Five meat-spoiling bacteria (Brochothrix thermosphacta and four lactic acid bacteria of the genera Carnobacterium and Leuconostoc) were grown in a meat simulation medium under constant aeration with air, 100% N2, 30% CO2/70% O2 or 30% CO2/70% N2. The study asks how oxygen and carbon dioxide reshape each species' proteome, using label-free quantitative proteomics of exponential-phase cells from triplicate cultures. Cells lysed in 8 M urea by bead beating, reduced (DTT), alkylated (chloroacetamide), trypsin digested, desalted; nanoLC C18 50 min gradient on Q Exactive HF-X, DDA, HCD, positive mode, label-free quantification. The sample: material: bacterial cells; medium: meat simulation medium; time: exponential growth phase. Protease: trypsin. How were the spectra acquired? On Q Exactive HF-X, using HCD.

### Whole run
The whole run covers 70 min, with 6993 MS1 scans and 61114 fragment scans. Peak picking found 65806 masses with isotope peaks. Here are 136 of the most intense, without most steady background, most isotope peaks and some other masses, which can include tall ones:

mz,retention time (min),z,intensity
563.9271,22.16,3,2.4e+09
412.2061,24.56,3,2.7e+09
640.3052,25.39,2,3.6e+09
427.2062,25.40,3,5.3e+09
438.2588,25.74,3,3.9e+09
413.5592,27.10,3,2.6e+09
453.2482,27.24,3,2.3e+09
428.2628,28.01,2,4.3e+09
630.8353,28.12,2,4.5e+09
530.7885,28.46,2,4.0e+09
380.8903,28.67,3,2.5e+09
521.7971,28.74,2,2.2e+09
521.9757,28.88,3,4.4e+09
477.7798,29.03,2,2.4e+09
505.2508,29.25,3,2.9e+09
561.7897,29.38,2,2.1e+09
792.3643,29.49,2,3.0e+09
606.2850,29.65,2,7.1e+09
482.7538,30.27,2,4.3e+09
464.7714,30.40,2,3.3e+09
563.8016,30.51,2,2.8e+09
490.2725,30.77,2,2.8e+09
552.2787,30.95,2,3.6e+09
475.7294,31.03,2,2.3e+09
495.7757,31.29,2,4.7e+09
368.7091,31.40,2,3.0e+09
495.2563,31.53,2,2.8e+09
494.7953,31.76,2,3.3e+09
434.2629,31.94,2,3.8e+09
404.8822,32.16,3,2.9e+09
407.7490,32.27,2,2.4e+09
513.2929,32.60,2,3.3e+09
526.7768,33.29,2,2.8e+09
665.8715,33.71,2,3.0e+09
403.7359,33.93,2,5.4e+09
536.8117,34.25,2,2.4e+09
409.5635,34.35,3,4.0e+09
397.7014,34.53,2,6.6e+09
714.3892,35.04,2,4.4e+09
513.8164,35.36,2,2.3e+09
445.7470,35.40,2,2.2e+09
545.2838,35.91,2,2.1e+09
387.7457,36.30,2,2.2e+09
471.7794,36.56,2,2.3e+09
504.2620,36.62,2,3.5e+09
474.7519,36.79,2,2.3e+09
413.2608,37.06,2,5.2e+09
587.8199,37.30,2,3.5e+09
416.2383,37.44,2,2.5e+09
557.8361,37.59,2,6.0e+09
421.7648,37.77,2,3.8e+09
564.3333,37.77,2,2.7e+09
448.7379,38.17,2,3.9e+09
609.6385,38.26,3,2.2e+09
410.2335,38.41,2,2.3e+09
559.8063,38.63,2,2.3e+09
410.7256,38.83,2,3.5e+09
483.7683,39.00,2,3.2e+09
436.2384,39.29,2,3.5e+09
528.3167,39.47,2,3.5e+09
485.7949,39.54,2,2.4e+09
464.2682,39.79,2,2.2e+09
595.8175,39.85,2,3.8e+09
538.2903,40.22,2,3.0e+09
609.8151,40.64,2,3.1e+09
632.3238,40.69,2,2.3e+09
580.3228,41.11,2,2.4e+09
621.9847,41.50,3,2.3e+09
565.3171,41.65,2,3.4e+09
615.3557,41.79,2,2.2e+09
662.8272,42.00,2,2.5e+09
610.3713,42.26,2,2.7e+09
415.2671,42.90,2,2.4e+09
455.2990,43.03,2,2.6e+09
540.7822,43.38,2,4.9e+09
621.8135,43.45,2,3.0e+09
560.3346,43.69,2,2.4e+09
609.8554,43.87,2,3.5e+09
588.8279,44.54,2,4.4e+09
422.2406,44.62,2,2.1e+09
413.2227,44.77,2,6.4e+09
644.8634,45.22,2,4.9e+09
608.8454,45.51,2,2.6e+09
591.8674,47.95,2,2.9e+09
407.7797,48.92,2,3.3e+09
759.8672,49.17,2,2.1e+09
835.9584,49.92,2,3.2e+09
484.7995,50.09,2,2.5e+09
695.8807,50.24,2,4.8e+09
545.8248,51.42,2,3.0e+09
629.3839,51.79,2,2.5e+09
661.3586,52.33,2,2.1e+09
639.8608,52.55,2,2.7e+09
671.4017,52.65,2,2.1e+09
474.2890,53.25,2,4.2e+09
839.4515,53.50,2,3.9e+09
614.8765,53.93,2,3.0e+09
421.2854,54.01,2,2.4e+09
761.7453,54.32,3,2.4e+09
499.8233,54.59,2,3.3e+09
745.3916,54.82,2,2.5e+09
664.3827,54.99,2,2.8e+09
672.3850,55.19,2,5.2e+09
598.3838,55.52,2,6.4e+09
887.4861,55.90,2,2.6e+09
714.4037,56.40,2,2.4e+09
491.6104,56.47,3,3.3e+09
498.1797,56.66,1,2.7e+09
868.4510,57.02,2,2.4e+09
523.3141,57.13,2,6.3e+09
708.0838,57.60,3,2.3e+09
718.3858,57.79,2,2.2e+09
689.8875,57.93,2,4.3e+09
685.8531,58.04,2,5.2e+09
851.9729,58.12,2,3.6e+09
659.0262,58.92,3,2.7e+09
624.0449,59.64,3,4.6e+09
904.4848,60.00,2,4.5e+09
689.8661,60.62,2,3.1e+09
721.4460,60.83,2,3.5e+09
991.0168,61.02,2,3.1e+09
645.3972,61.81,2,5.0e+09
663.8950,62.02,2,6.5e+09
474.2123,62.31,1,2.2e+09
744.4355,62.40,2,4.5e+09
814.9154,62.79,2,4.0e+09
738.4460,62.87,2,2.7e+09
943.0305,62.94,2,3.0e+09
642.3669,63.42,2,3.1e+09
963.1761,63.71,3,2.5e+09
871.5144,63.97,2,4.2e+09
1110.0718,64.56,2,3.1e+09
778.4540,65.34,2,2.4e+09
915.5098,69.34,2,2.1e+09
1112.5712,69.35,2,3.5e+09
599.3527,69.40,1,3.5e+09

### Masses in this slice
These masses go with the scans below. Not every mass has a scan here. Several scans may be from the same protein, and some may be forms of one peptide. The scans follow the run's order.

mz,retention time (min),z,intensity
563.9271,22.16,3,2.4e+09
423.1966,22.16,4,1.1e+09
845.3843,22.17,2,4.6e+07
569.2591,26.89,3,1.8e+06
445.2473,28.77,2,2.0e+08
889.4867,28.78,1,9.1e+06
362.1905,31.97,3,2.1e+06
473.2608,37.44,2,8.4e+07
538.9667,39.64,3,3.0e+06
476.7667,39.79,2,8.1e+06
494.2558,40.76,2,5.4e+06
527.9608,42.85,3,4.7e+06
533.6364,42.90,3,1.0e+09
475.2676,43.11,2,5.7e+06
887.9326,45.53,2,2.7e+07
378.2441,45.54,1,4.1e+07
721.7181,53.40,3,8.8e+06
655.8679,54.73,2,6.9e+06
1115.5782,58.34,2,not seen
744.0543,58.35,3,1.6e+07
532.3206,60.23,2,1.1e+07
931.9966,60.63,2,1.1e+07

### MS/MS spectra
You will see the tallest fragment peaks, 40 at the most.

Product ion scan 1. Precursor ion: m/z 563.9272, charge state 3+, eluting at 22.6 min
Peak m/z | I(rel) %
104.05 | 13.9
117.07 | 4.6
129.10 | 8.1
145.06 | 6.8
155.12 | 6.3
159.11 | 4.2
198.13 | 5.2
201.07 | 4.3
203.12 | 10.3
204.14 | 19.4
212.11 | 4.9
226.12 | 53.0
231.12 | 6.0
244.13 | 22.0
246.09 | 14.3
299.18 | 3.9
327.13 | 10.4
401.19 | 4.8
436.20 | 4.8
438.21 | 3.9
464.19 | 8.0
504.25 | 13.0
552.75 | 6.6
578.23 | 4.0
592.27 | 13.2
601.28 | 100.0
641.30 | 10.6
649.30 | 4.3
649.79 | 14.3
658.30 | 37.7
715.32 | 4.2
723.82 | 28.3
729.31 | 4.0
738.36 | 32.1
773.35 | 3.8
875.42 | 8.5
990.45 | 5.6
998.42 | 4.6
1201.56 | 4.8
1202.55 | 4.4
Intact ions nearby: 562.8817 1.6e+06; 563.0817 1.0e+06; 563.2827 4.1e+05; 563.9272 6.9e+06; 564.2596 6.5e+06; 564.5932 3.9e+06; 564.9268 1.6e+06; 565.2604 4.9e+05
Candidate: GSVMNPNDHPHGGGEGK (firm)
Labelled peaks: 204.14 (y2), 504.25 (y6), 641.30 (y7), 738.36 (y8), 875.42 (y9), 438.21 (y9²⁺), 990.45 (y10), 552.75 (y11²⁺), 1201.56 (y12), 601.28 (y12²⁺), 658.30 (y13²⁺), 723.82 (y14²⁺), 773.35 (y15²⁺), 145.06 (b2), 244.13 (b3), 129.10 (y1-H2O), 592.27 (y12-H2O²⁺), 649.30 (y13-H2O²⁺), 649.79 (y13-NH3²⁺), 226.12 (b3-H2O), 117.07 (a2), 203.12 (VM-CO internal), 212.11 (NP internal), 231.12 (VM internal), 246.09 (MN internal), 327.13 (PND internal), 464.19 (PNDH internal), 104.05 (imm M)

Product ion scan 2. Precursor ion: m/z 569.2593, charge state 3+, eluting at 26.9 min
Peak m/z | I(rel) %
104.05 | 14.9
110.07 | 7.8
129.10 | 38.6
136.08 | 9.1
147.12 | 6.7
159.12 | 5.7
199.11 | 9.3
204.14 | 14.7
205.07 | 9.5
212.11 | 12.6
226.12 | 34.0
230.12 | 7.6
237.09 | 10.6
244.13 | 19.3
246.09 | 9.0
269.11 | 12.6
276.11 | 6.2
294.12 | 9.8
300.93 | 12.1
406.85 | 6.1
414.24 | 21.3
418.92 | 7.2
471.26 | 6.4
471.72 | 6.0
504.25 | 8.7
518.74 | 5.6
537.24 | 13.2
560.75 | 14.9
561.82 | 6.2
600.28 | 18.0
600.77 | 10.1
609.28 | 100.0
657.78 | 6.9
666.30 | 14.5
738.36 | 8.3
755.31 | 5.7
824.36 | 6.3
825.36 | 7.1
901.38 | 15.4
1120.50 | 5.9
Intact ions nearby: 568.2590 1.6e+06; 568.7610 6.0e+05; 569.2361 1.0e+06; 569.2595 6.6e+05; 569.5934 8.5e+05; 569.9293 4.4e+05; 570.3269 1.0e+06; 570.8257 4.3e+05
Against scan 1, this peptide measures about 16.00 Da heavier. The peaks in common include that scan's b3, y2, y6 and y8. Shifted by that mass, divided by the ion's charge: that scan's y11²⁺ to 560.75, y12²⁺ to 609.28, y13²⁺ to 666.30.
Candidate: GSVMNPNDH(+15.99)PHGGGEGK (fair)
Labelled peaks: 147.12 (y1), 204.14 (y2), 504.25 (y6), 738.36 (y8), 1120.50 (y11), 560.75 (y11²⁺), 609.28 (y12²⁺), 666.30 (y13²⁺), 244.13 (b3), 129.10 (y1-H2O), 600.28 (y12-H2O²⁺), 600.77 (y12-NH3²⁺), 226.12 (b3-H2O), 212.11 (NP internal), 246.09 (MN internal), 104.05 (imm M), 110.07 (imm H)

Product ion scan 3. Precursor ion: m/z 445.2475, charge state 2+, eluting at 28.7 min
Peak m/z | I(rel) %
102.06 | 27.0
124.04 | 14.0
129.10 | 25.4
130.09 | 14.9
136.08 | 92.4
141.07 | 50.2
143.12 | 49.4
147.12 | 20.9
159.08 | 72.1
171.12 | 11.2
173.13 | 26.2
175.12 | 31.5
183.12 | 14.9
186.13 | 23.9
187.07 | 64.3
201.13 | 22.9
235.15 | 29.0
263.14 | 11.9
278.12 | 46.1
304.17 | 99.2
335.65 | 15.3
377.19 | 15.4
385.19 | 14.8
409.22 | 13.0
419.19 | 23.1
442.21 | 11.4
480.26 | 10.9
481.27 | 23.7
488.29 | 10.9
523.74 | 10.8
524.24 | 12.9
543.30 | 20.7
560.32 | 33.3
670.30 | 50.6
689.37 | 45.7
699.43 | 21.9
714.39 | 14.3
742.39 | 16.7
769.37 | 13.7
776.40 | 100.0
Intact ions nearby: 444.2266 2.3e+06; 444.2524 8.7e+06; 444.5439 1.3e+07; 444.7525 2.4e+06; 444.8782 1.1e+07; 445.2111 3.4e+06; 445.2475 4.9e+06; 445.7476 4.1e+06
Candidate: ISENASLR (good)
Labelled peaks: 175.12 (y1), 560.32 (y5), 689.37 (y6), 776.40 (y7), 201.13 (b2), 543.30 (y5-NH3), 183.12 (b2-H2O), 173.13 (a2), 102.06 (imm E)

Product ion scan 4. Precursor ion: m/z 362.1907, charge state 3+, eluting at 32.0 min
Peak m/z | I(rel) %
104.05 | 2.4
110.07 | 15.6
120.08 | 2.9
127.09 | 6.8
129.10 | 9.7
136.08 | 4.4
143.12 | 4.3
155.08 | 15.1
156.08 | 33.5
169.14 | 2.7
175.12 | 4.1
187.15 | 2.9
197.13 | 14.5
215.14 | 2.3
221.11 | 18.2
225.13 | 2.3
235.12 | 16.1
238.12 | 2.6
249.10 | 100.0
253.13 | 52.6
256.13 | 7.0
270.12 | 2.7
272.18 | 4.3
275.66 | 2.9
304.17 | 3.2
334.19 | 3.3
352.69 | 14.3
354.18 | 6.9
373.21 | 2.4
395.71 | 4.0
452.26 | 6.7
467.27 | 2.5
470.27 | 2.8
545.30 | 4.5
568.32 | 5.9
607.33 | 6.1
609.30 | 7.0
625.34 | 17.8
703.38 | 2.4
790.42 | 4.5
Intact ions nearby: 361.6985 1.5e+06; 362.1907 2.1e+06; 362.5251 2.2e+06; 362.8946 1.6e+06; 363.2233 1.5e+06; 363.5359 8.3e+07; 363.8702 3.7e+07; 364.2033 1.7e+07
Candidate: unknown

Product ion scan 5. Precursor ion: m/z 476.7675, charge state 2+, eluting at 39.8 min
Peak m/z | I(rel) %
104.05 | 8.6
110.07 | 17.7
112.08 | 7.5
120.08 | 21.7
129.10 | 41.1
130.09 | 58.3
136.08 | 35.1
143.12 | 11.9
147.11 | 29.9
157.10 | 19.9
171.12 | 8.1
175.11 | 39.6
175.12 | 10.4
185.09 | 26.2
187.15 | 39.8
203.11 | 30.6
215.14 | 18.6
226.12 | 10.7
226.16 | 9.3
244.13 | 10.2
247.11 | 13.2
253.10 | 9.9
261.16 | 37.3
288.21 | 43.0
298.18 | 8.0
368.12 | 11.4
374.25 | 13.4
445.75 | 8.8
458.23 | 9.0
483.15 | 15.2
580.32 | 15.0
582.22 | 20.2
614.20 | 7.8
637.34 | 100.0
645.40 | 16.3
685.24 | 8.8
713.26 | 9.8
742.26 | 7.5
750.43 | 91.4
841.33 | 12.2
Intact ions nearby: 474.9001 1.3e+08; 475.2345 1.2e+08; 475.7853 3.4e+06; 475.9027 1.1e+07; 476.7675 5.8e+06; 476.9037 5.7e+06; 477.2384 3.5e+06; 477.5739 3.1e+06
Candidate: TTLGYELR (good)
Labelled peaks: 175.12 (y1), 288.21 (y2), 580.32 (y4), 637.34 (y5), 750.43 (y6), 203.11 (b2), 185.09 (b2-H2O), 298.18 (b3-H2O), 175.11 (a2), 143.12 (LG-CO internal), 171.12 (LG internal), 187.15 (TL-CO internal), 215.14 (TL internal), 136.08 (imm Y)

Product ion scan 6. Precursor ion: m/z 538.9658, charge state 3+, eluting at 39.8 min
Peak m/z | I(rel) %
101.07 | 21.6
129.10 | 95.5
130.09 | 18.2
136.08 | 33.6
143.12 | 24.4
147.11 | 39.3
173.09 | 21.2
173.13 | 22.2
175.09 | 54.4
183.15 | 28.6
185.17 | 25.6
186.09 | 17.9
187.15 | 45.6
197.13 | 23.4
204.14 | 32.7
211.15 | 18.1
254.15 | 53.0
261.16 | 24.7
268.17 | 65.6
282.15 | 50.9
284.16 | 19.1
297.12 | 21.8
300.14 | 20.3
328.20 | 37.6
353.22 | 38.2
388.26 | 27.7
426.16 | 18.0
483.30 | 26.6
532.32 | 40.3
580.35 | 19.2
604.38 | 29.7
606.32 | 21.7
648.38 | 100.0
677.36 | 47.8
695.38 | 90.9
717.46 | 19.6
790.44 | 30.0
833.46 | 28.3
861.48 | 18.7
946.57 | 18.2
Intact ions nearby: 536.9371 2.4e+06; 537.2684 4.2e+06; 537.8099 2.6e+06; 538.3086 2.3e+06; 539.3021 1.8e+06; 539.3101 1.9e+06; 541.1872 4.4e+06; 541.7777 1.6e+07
Candidate: KAPVSPW(+15.99)GQPALGYK (tentative)
Labelled peaks: 147.11 (y1), 648.38 (y6), 833.46 (y8), 483.30 (b5), 580.35 (b6), 129.10 (y1-H2O), 130.09 (y1-NH3), 101.07 (imm Q), 136.08 (imm Y)

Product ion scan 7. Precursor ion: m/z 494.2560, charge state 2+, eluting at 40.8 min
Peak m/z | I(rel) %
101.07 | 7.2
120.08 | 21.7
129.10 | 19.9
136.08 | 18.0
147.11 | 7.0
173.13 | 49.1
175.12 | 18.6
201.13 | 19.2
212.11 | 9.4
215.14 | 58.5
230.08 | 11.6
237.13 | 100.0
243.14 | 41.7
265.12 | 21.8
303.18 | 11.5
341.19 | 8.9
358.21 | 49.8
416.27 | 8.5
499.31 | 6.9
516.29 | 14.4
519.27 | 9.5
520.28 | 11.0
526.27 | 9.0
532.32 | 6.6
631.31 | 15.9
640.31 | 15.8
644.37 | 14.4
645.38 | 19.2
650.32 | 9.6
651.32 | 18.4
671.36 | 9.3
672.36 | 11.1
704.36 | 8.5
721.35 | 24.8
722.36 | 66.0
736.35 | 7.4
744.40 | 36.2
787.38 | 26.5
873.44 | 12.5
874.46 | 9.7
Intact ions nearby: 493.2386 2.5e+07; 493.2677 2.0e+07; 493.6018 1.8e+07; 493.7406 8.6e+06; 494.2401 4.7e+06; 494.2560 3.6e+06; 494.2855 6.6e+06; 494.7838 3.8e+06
Candidate: SLFNTYSR (firm)
Labelled peaks: 175.12 (y1), 526.27 (y4), 640.31 (y5), 787.38 (y6), 201.13 (b2), 173.13 (a2), 120.08 (imm F), 136.08 (imm Y)

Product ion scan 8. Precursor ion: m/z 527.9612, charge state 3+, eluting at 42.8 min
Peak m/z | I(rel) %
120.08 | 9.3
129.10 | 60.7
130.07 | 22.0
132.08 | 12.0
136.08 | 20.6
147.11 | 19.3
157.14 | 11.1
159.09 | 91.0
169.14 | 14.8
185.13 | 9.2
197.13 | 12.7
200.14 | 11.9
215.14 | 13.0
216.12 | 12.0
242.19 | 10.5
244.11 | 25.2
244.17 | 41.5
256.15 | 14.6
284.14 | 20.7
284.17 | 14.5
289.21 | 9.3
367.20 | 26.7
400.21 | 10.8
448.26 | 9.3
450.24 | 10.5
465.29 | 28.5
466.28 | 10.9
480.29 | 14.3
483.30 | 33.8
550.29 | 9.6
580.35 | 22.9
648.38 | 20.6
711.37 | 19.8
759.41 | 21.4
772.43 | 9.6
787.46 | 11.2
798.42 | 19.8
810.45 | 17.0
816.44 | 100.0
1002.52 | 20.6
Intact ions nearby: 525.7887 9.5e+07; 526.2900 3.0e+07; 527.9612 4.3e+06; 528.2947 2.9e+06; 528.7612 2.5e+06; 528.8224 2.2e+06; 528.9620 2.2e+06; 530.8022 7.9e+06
Candidate: KAPVSPWGQ(-17.03)PALGYK (fair)
Labelled peaks: 147.11 (y1), 367.20 (y3), 480.29 (y4), 648.38 (y6), 759.41 (y7), 816.44 (y8), 1002.52 (y9), 550.29 (y10²⁺), 200.14 (b2), 483.30 (b5), 580.35 (b6), 129.10 (y1-H2O), 400.21 (y8-NH3²⁺), 465.29 (b5-H2O), 157.14 (AL-CO internal), 169.14 (PV-CO internal), 185.13 (AL internal), 197.13 (PV internal), 216.12 (WG-CO internal), 244.11 (WG internal), 256.15 (PW-CO internal), 284.14 (PW internal), 284.17 (PVS internal), 136.08 (imm Y), 159.09 (imm W)

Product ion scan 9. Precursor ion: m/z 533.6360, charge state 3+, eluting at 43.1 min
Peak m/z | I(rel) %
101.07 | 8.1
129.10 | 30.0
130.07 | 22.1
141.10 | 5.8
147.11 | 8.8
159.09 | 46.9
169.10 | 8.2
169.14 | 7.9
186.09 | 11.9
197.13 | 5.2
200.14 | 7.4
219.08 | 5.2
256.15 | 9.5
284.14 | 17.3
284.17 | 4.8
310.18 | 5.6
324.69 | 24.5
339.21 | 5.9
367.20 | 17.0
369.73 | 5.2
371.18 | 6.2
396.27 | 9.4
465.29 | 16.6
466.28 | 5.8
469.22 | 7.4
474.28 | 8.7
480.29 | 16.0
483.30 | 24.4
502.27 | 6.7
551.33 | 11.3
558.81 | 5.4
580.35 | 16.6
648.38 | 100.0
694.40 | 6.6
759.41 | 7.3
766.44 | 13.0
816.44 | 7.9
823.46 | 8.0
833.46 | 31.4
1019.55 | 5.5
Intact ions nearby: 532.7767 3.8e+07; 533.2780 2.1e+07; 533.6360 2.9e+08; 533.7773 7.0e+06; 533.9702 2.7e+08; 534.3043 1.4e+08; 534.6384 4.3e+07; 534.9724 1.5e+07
Candidate: KAPVSPWGQPALGYK (firm)
Labelled peaks: 147.11 (y1), 310.18 (y2), 480.29 (y4), 551.33 (y5), 648.38 (y6), 324.69 (y6²⁺), 833.46 (y8), 1019.55 (y9), 558.81 (y10²⁺), 200.14 (b2), 396.27 (b4), 483.30 (b5), 580.35 (b6), 766.44 (b7), 823.46 (b8), 129.10 (y1-H2O), 759.41 (y7-NH3), 816.44 (y8-NH3), 465.29 (b5-H2O), 141.10 (AP-CO internal), 169.10 (AP internal), 169.14 (PV-CO internal), 186.09 (GQ internal), 197.13 (PV internal), 339.21 (PALG internal), 371.18 (SPW internal), 469.22 (PWGQ internal), 502.27 (PALGY internal), 101.07 (imm Q), 159.09 (imm W)

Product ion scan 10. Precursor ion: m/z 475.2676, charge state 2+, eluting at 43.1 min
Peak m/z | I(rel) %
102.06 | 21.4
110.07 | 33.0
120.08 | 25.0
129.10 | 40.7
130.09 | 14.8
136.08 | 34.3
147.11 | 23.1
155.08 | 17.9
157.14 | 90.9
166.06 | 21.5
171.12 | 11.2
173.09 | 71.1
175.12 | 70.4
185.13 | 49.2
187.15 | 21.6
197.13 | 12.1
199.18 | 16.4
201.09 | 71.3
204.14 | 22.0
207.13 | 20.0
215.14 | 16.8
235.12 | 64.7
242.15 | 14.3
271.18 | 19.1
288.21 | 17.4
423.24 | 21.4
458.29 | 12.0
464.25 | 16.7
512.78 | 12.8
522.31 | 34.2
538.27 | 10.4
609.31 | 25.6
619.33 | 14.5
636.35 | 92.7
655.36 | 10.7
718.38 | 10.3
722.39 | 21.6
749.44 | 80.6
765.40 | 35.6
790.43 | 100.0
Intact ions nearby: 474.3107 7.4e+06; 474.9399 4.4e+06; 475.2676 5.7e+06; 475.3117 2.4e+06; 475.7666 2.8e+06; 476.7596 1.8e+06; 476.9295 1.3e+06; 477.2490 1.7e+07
Candidate: AEINSFIR (firm)
Labelled peaks: 175.12 (y1), 288.21 (y2), 522.31 (y4), 636.35 (y5), 749.44 (y6), 201.09 (b2), 271.18 (y2-NH3), 619.33 (y5-NH3), 173.09 (a2), 102.06 (imm E), 120.08 (imm F)

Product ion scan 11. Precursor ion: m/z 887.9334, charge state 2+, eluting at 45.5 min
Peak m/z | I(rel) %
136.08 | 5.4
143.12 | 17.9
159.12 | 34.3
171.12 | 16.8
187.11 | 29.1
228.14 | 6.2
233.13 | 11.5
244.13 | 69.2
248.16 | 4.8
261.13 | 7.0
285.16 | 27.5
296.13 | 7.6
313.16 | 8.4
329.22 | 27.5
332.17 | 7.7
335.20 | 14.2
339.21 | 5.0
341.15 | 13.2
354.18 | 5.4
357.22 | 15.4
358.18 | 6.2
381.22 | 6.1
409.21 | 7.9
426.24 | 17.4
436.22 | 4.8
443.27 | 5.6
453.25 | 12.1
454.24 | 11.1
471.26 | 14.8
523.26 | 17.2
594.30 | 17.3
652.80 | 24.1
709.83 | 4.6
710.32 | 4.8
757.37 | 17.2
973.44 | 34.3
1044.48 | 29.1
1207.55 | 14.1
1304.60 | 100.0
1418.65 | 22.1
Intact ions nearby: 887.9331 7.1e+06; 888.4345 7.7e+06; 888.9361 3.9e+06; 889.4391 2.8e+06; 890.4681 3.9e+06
Candidate: SVGLNPYASEYAGMSTK (firm)
Labelled peaks: 248.16 (y2), 335.20 (y3), 523.26 (y5), 594.30 (y6), 757.37 (y7), 973.44 (y9), 1044.48 (y10), 1207.55 (y11), 1304.60 (y12), 652.80 (y12²⁺), 1418.65 (y13), 709.83 (y13²⁺), 187.11 (b2), 244.13 (b3), 357.22 (b4), 471.26 (b5), 339.21 (b4-H2O), 453.25 (b5-H2O), 454.24 (b5-NH3), 159.12 (a2), 329.22 (a4), 443.27 (a5), 143.12 (GL-CO internal), 171.12 (GL internal), 228.14 (LN internal), 233.13 (PY-CO internal), 261.13 (PY internal), 285.16 (GLN internal), 332.17 (PYA internal), 136.08 (imm Y), 710.32 (y13²⁺ isotope)

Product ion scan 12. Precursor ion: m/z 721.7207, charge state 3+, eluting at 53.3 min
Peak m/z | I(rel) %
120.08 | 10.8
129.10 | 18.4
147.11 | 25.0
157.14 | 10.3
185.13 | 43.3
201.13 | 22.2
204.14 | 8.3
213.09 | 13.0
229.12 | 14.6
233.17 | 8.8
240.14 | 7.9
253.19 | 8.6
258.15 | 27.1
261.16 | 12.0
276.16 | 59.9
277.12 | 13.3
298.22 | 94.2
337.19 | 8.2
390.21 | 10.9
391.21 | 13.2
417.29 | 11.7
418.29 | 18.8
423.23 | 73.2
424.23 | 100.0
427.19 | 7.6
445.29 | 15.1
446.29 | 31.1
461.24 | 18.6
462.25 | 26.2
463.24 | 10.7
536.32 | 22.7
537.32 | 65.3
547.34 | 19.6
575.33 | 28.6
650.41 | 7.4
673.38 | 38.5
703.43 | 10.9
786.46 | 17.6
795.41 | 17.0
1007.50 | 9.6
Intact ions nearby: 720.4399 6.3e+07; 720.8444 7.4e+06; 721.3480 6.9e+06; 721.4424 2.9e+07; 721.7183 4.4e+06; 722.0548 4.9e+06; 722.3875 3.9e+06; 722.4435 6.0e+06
Candidate: IGHTGTLDPDVDGVLPIC(+57.02)VGK (good)
Labelled peaks: 147.11 (y1), 204.14 (y2), 463.24 (y4), 673.38 (y6), 337.19 (y6²⁺), 786.46 (y7), 795.41 (b8), 1007.50 (b10), 129.10 (y1-H2O), 391.21 (b4-H2O)

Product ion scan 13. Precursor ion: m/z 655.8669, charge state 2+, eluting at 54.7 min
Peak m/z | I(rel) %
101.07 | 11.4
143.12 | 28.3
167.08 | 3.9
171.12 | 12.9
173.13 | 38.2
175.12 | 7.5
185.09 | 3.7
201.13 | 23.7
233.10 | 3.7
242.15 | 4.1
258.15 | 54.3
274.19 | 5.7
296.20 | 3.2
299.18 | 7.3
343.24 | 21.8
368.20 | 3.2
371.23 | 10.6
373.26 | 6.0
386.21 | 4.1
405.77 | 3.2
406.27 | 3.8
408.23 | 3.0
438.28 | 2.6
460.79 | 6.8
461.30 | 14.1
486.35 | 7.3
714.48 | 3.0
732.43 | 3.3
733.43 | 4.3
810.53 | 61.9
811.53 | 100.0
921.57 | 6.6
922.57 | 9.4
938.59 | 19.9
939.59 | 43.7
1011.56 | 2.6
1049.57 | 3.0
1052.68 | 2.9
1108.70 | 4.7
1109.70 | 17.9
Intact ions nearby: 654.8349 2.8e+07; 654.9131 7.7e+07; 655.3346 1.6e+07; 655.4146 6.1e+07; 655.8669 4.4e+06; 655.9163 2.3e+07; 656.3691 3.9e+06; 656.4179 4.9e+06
Candidate: unidentified

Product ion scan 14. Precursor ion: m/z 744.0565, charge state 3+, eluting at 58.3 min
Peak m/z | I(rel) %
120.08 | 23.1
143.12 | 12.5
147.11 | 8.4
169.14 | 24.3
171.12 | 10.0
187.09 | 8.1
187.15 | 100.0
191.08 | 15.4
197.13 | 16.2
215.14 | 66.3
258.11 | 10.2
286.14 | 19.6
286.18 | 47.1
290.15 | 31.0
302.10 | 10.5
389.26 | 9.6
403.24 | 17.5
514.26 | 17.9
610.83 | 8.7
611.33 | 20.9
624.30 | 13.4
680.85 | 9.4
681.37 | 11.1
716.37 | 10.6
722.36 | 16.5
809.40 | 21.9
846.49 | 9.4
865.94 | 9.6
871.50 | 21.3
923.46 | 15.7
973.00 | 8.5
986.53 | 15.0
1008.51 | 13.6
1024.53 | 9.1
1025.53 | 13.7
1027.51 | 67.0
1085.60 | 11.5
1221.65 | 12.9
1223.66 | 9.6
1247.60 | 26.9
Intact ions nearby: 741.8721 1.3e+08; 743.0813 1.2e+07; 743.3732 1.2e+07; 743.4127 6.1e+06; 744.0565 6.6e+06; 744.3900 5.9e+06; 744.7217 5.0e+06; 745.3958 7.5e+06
Candidate: TLAVDLGEALGYPAHMSDLTR (firm)
Labelled peaks: 389.26 (y3), 722.36 (y6), 1027.51 (y9), 514.26 (y9²⁺), 1247.60 (y11), 624.30 (y11²⁺), 680.85 (y12²⁺), 716.37 (y13²⁺), 809.40 (y15²⁺), 865.94 (y16²⁺), 923.46 (y17²⁺), 973.00 (y18²⁺), 1008.51 (y19²⁺), 215.14 (b2), 286.18 (b3), 197.13 (b2-H2O), 187.15 (a2), 143.12 (AV-CO internal), 171.12 (AV internal), 258.11 (GEA internal), 286.14 (AVD internal)

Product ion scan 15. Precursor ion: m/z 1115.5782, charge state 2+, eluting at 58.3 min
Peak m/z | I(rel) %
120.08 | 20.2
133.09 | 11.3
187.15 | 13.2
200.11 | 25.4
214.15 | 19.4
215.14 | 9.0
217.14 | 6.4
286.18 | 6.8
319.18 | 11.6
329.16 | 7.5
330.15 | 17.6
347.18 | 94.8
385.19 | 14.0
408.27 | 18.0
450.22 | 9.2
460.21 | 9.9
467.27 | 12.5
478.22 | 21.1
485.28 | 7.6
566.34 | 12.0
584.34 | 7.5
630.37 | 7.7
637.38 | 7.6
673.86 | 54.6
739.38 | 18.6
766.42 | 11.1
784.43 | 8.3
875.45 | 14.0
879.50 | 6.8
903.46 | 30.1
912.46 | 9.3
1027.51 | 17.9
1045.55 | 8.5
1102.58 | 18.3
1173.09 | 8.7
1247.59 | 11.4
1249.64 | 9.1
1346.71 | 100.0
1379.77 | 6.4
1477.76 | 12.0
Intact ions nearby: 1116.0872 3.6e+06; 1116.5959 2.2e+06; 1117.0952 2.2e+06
The same neutral mass as scan 14, at another charge and at about the same time. Recurring here: that scan's b3, y9 and y11.
Candidate: TLAVDLGEALGYPAHMSDLTR (tentative)
Labelled peaks: 1027.51 (y9), 1247.59 (y11), 286.18 (b3), 187.15 (a2)

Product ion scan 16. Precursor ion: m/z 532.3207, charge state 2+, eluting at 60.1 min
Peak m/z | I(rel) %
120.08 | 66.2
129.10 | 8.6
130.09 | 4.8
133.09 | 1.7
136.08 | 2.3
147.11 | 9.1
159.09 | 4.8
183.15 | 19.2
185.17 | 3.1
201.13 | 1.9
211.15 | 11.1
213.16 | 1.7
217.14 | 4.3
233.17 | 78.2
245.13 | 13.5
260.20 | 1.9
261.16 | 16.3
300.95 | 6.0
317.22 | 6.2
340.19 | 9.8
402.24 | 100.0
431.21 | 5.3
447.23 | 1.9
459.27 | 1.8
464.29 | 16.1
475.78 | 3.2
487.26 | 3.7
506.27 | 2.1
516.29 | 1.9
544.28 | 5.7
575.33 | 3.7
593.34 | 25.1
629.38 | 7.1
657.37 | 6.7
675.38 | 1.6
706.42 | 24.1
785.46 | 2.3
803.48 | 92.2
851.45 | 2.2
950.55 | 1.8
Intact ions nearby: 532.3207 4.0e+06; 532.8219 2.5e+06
Candidate: LFPLEFGLK (firm)
Labelled peaks: 147.11 (y1), 260.20 (y2), 317.22 (y3), 464.29 (y4), 593.34 (y5), 706.42 (y6), 803.48 (y7), 402.24 (y7²⁺), 950.55 (y8), 475.78 (y8²⁺), 261.16 (b2), 129.10 (y1-H2O), 130.09 (y1-NH3), 575.33 (y5-H2O), 785.46 (y7-H2O), 233.17 (a2), 183.15 (PL-CO internal), 211.15 (PL internal), 217.14 (FP-CO internal), 245.13 (FP internal), 340.19 (PLE internal), 447.23 (LEFG internal), 487.26 (FPLE internal), 544.28 (PLEFG internal), 657.37 (PLEFGL internal), 120.08 (imm F)

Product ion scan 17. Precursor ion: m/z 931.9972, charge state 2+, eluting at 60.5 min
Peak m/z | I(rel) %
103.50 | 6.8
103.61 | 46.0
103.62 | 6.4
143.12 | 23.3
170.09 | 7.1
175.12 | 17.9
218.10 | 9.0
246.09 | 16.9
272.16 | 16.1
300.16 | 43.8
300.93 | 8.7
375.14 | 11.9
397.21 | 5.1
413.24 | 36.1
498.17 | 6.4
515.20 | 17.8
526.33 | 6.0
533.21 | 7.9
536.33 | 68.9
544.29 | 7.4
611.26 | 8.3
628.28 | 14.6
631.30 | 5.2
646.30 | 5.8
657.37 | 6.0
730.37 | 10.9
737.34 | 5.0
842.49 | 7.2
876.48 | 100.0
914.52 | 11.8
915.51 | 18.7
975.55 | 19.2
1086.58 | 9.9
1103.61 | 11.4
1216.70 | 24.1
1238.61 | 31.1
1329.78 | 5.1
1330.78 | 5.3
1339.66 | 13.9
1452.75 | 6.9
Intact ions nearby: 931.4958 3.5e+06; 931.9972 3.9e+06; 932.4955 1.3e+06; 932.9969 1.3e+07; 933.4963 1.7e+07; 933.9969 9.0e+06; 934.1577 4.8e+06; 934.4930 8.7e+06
Candidate: NMEGTIIQVPPMFSAVK as its M+1 isotope (good)
Labelled peaks: 876.48 (y8), 975.55 (y9), 1103.61 (y10), 1216.70 (y11), 1329.78 (y12), 246.09 (b2), 375.14 (b3), 533.21 (b5), 646.30 (b6), 1086.58 (y10-NH3), 515.20 (b5-H2O), 628.28 (b6-H2O), 218.10 (a2), 272.16 (GTI internal), 631.30 (PPMFSA internal), 1330.78 (y12 isotope)

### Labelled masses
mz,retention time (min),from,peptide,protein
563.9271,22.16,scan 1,GSVMNPNDHPHGGGEGK,rplB
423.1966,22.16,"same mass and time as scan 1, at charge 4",GSVMNPNDHPHGGGEGK,rplB
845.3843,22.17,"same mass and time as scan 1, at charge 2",GSVMNPNDHPHGGGEGK,rplB
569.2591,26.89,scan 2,GSVMNPNDH(+15.99)PHGGGEGK (uncertain),"rplB, if the peptide is right"
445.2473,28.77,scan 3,ISENASLR,ABC transporter permease (A0A5F0MZL6)
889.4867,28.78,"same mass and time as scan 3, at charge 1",ISENASLR,ABC transporter permease (A0A5F0MZL6)
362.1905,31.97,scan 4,unassigned,-
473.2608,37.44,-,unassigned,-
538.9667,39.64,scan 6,KAPVSPW(+15.99)GQPALGYK (only a guess),"rplB, if the peptide is right"
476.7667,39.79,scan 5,TTLGYELR,ABC transporter permease (A0A5F0MZL6)
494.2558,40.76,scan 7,SLFNTYSR,truB
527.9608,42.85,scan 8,KAPVSPWGQ(-17.03)PALGYK (uncertain),"rplB, if the peptide is right"
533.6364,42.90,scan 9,KAPVSPWGQPALGYK,rplB
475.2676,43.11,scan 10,AEINSFIR,truB
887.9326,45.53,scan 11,SVGLNPYASEYAGMSTK,ABC transporter permease (A0A5F0MZL6)
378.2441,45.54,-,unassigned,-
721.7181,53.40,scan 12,IGHTGTLDPDVDGVLPIC(+57.02)VGK,truB
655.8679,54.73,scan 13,unassigned,-
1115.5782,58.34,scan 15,TLAVDLGEALGYPAHMSDLTR (uncertain),"truB, if the peptide is right"
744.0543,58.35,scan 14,TLAVDLGEALGYPAHMSDLTR,truB
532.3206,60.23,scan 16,LFPLEFGLK,truB
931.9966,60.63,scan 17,NMEGTIIQVPPMFSAVK as its M+1 isotope,truB

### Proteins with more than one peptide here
- Scans 1 and 9: 2 peptides of Large ribosomal subunit protein uL2 (rplB, A0A2R7ZTP0). These scans cover residues 222-238 and 244-258 of its 277 residues. Scans 2, 6 and 8 may belong here too.
- Scans 3, 5 and 11: 3 peptides of ABC transporter permease (CKN69_12505, A0A5F0MZL6). These scans cover residues 173-180 and 214-238 of its 355 residues.
- Scans 7, 10, 12, 14, 16 and 17: 6 peptides of tRNA pseudouridine synthase B (truB, A0A7Z8CWX5). These scans cover residues 31-51, 106-122, 145-152, 181-201, 231-239 and 263-270 of its 304 residues. Scan 15 may belong here too.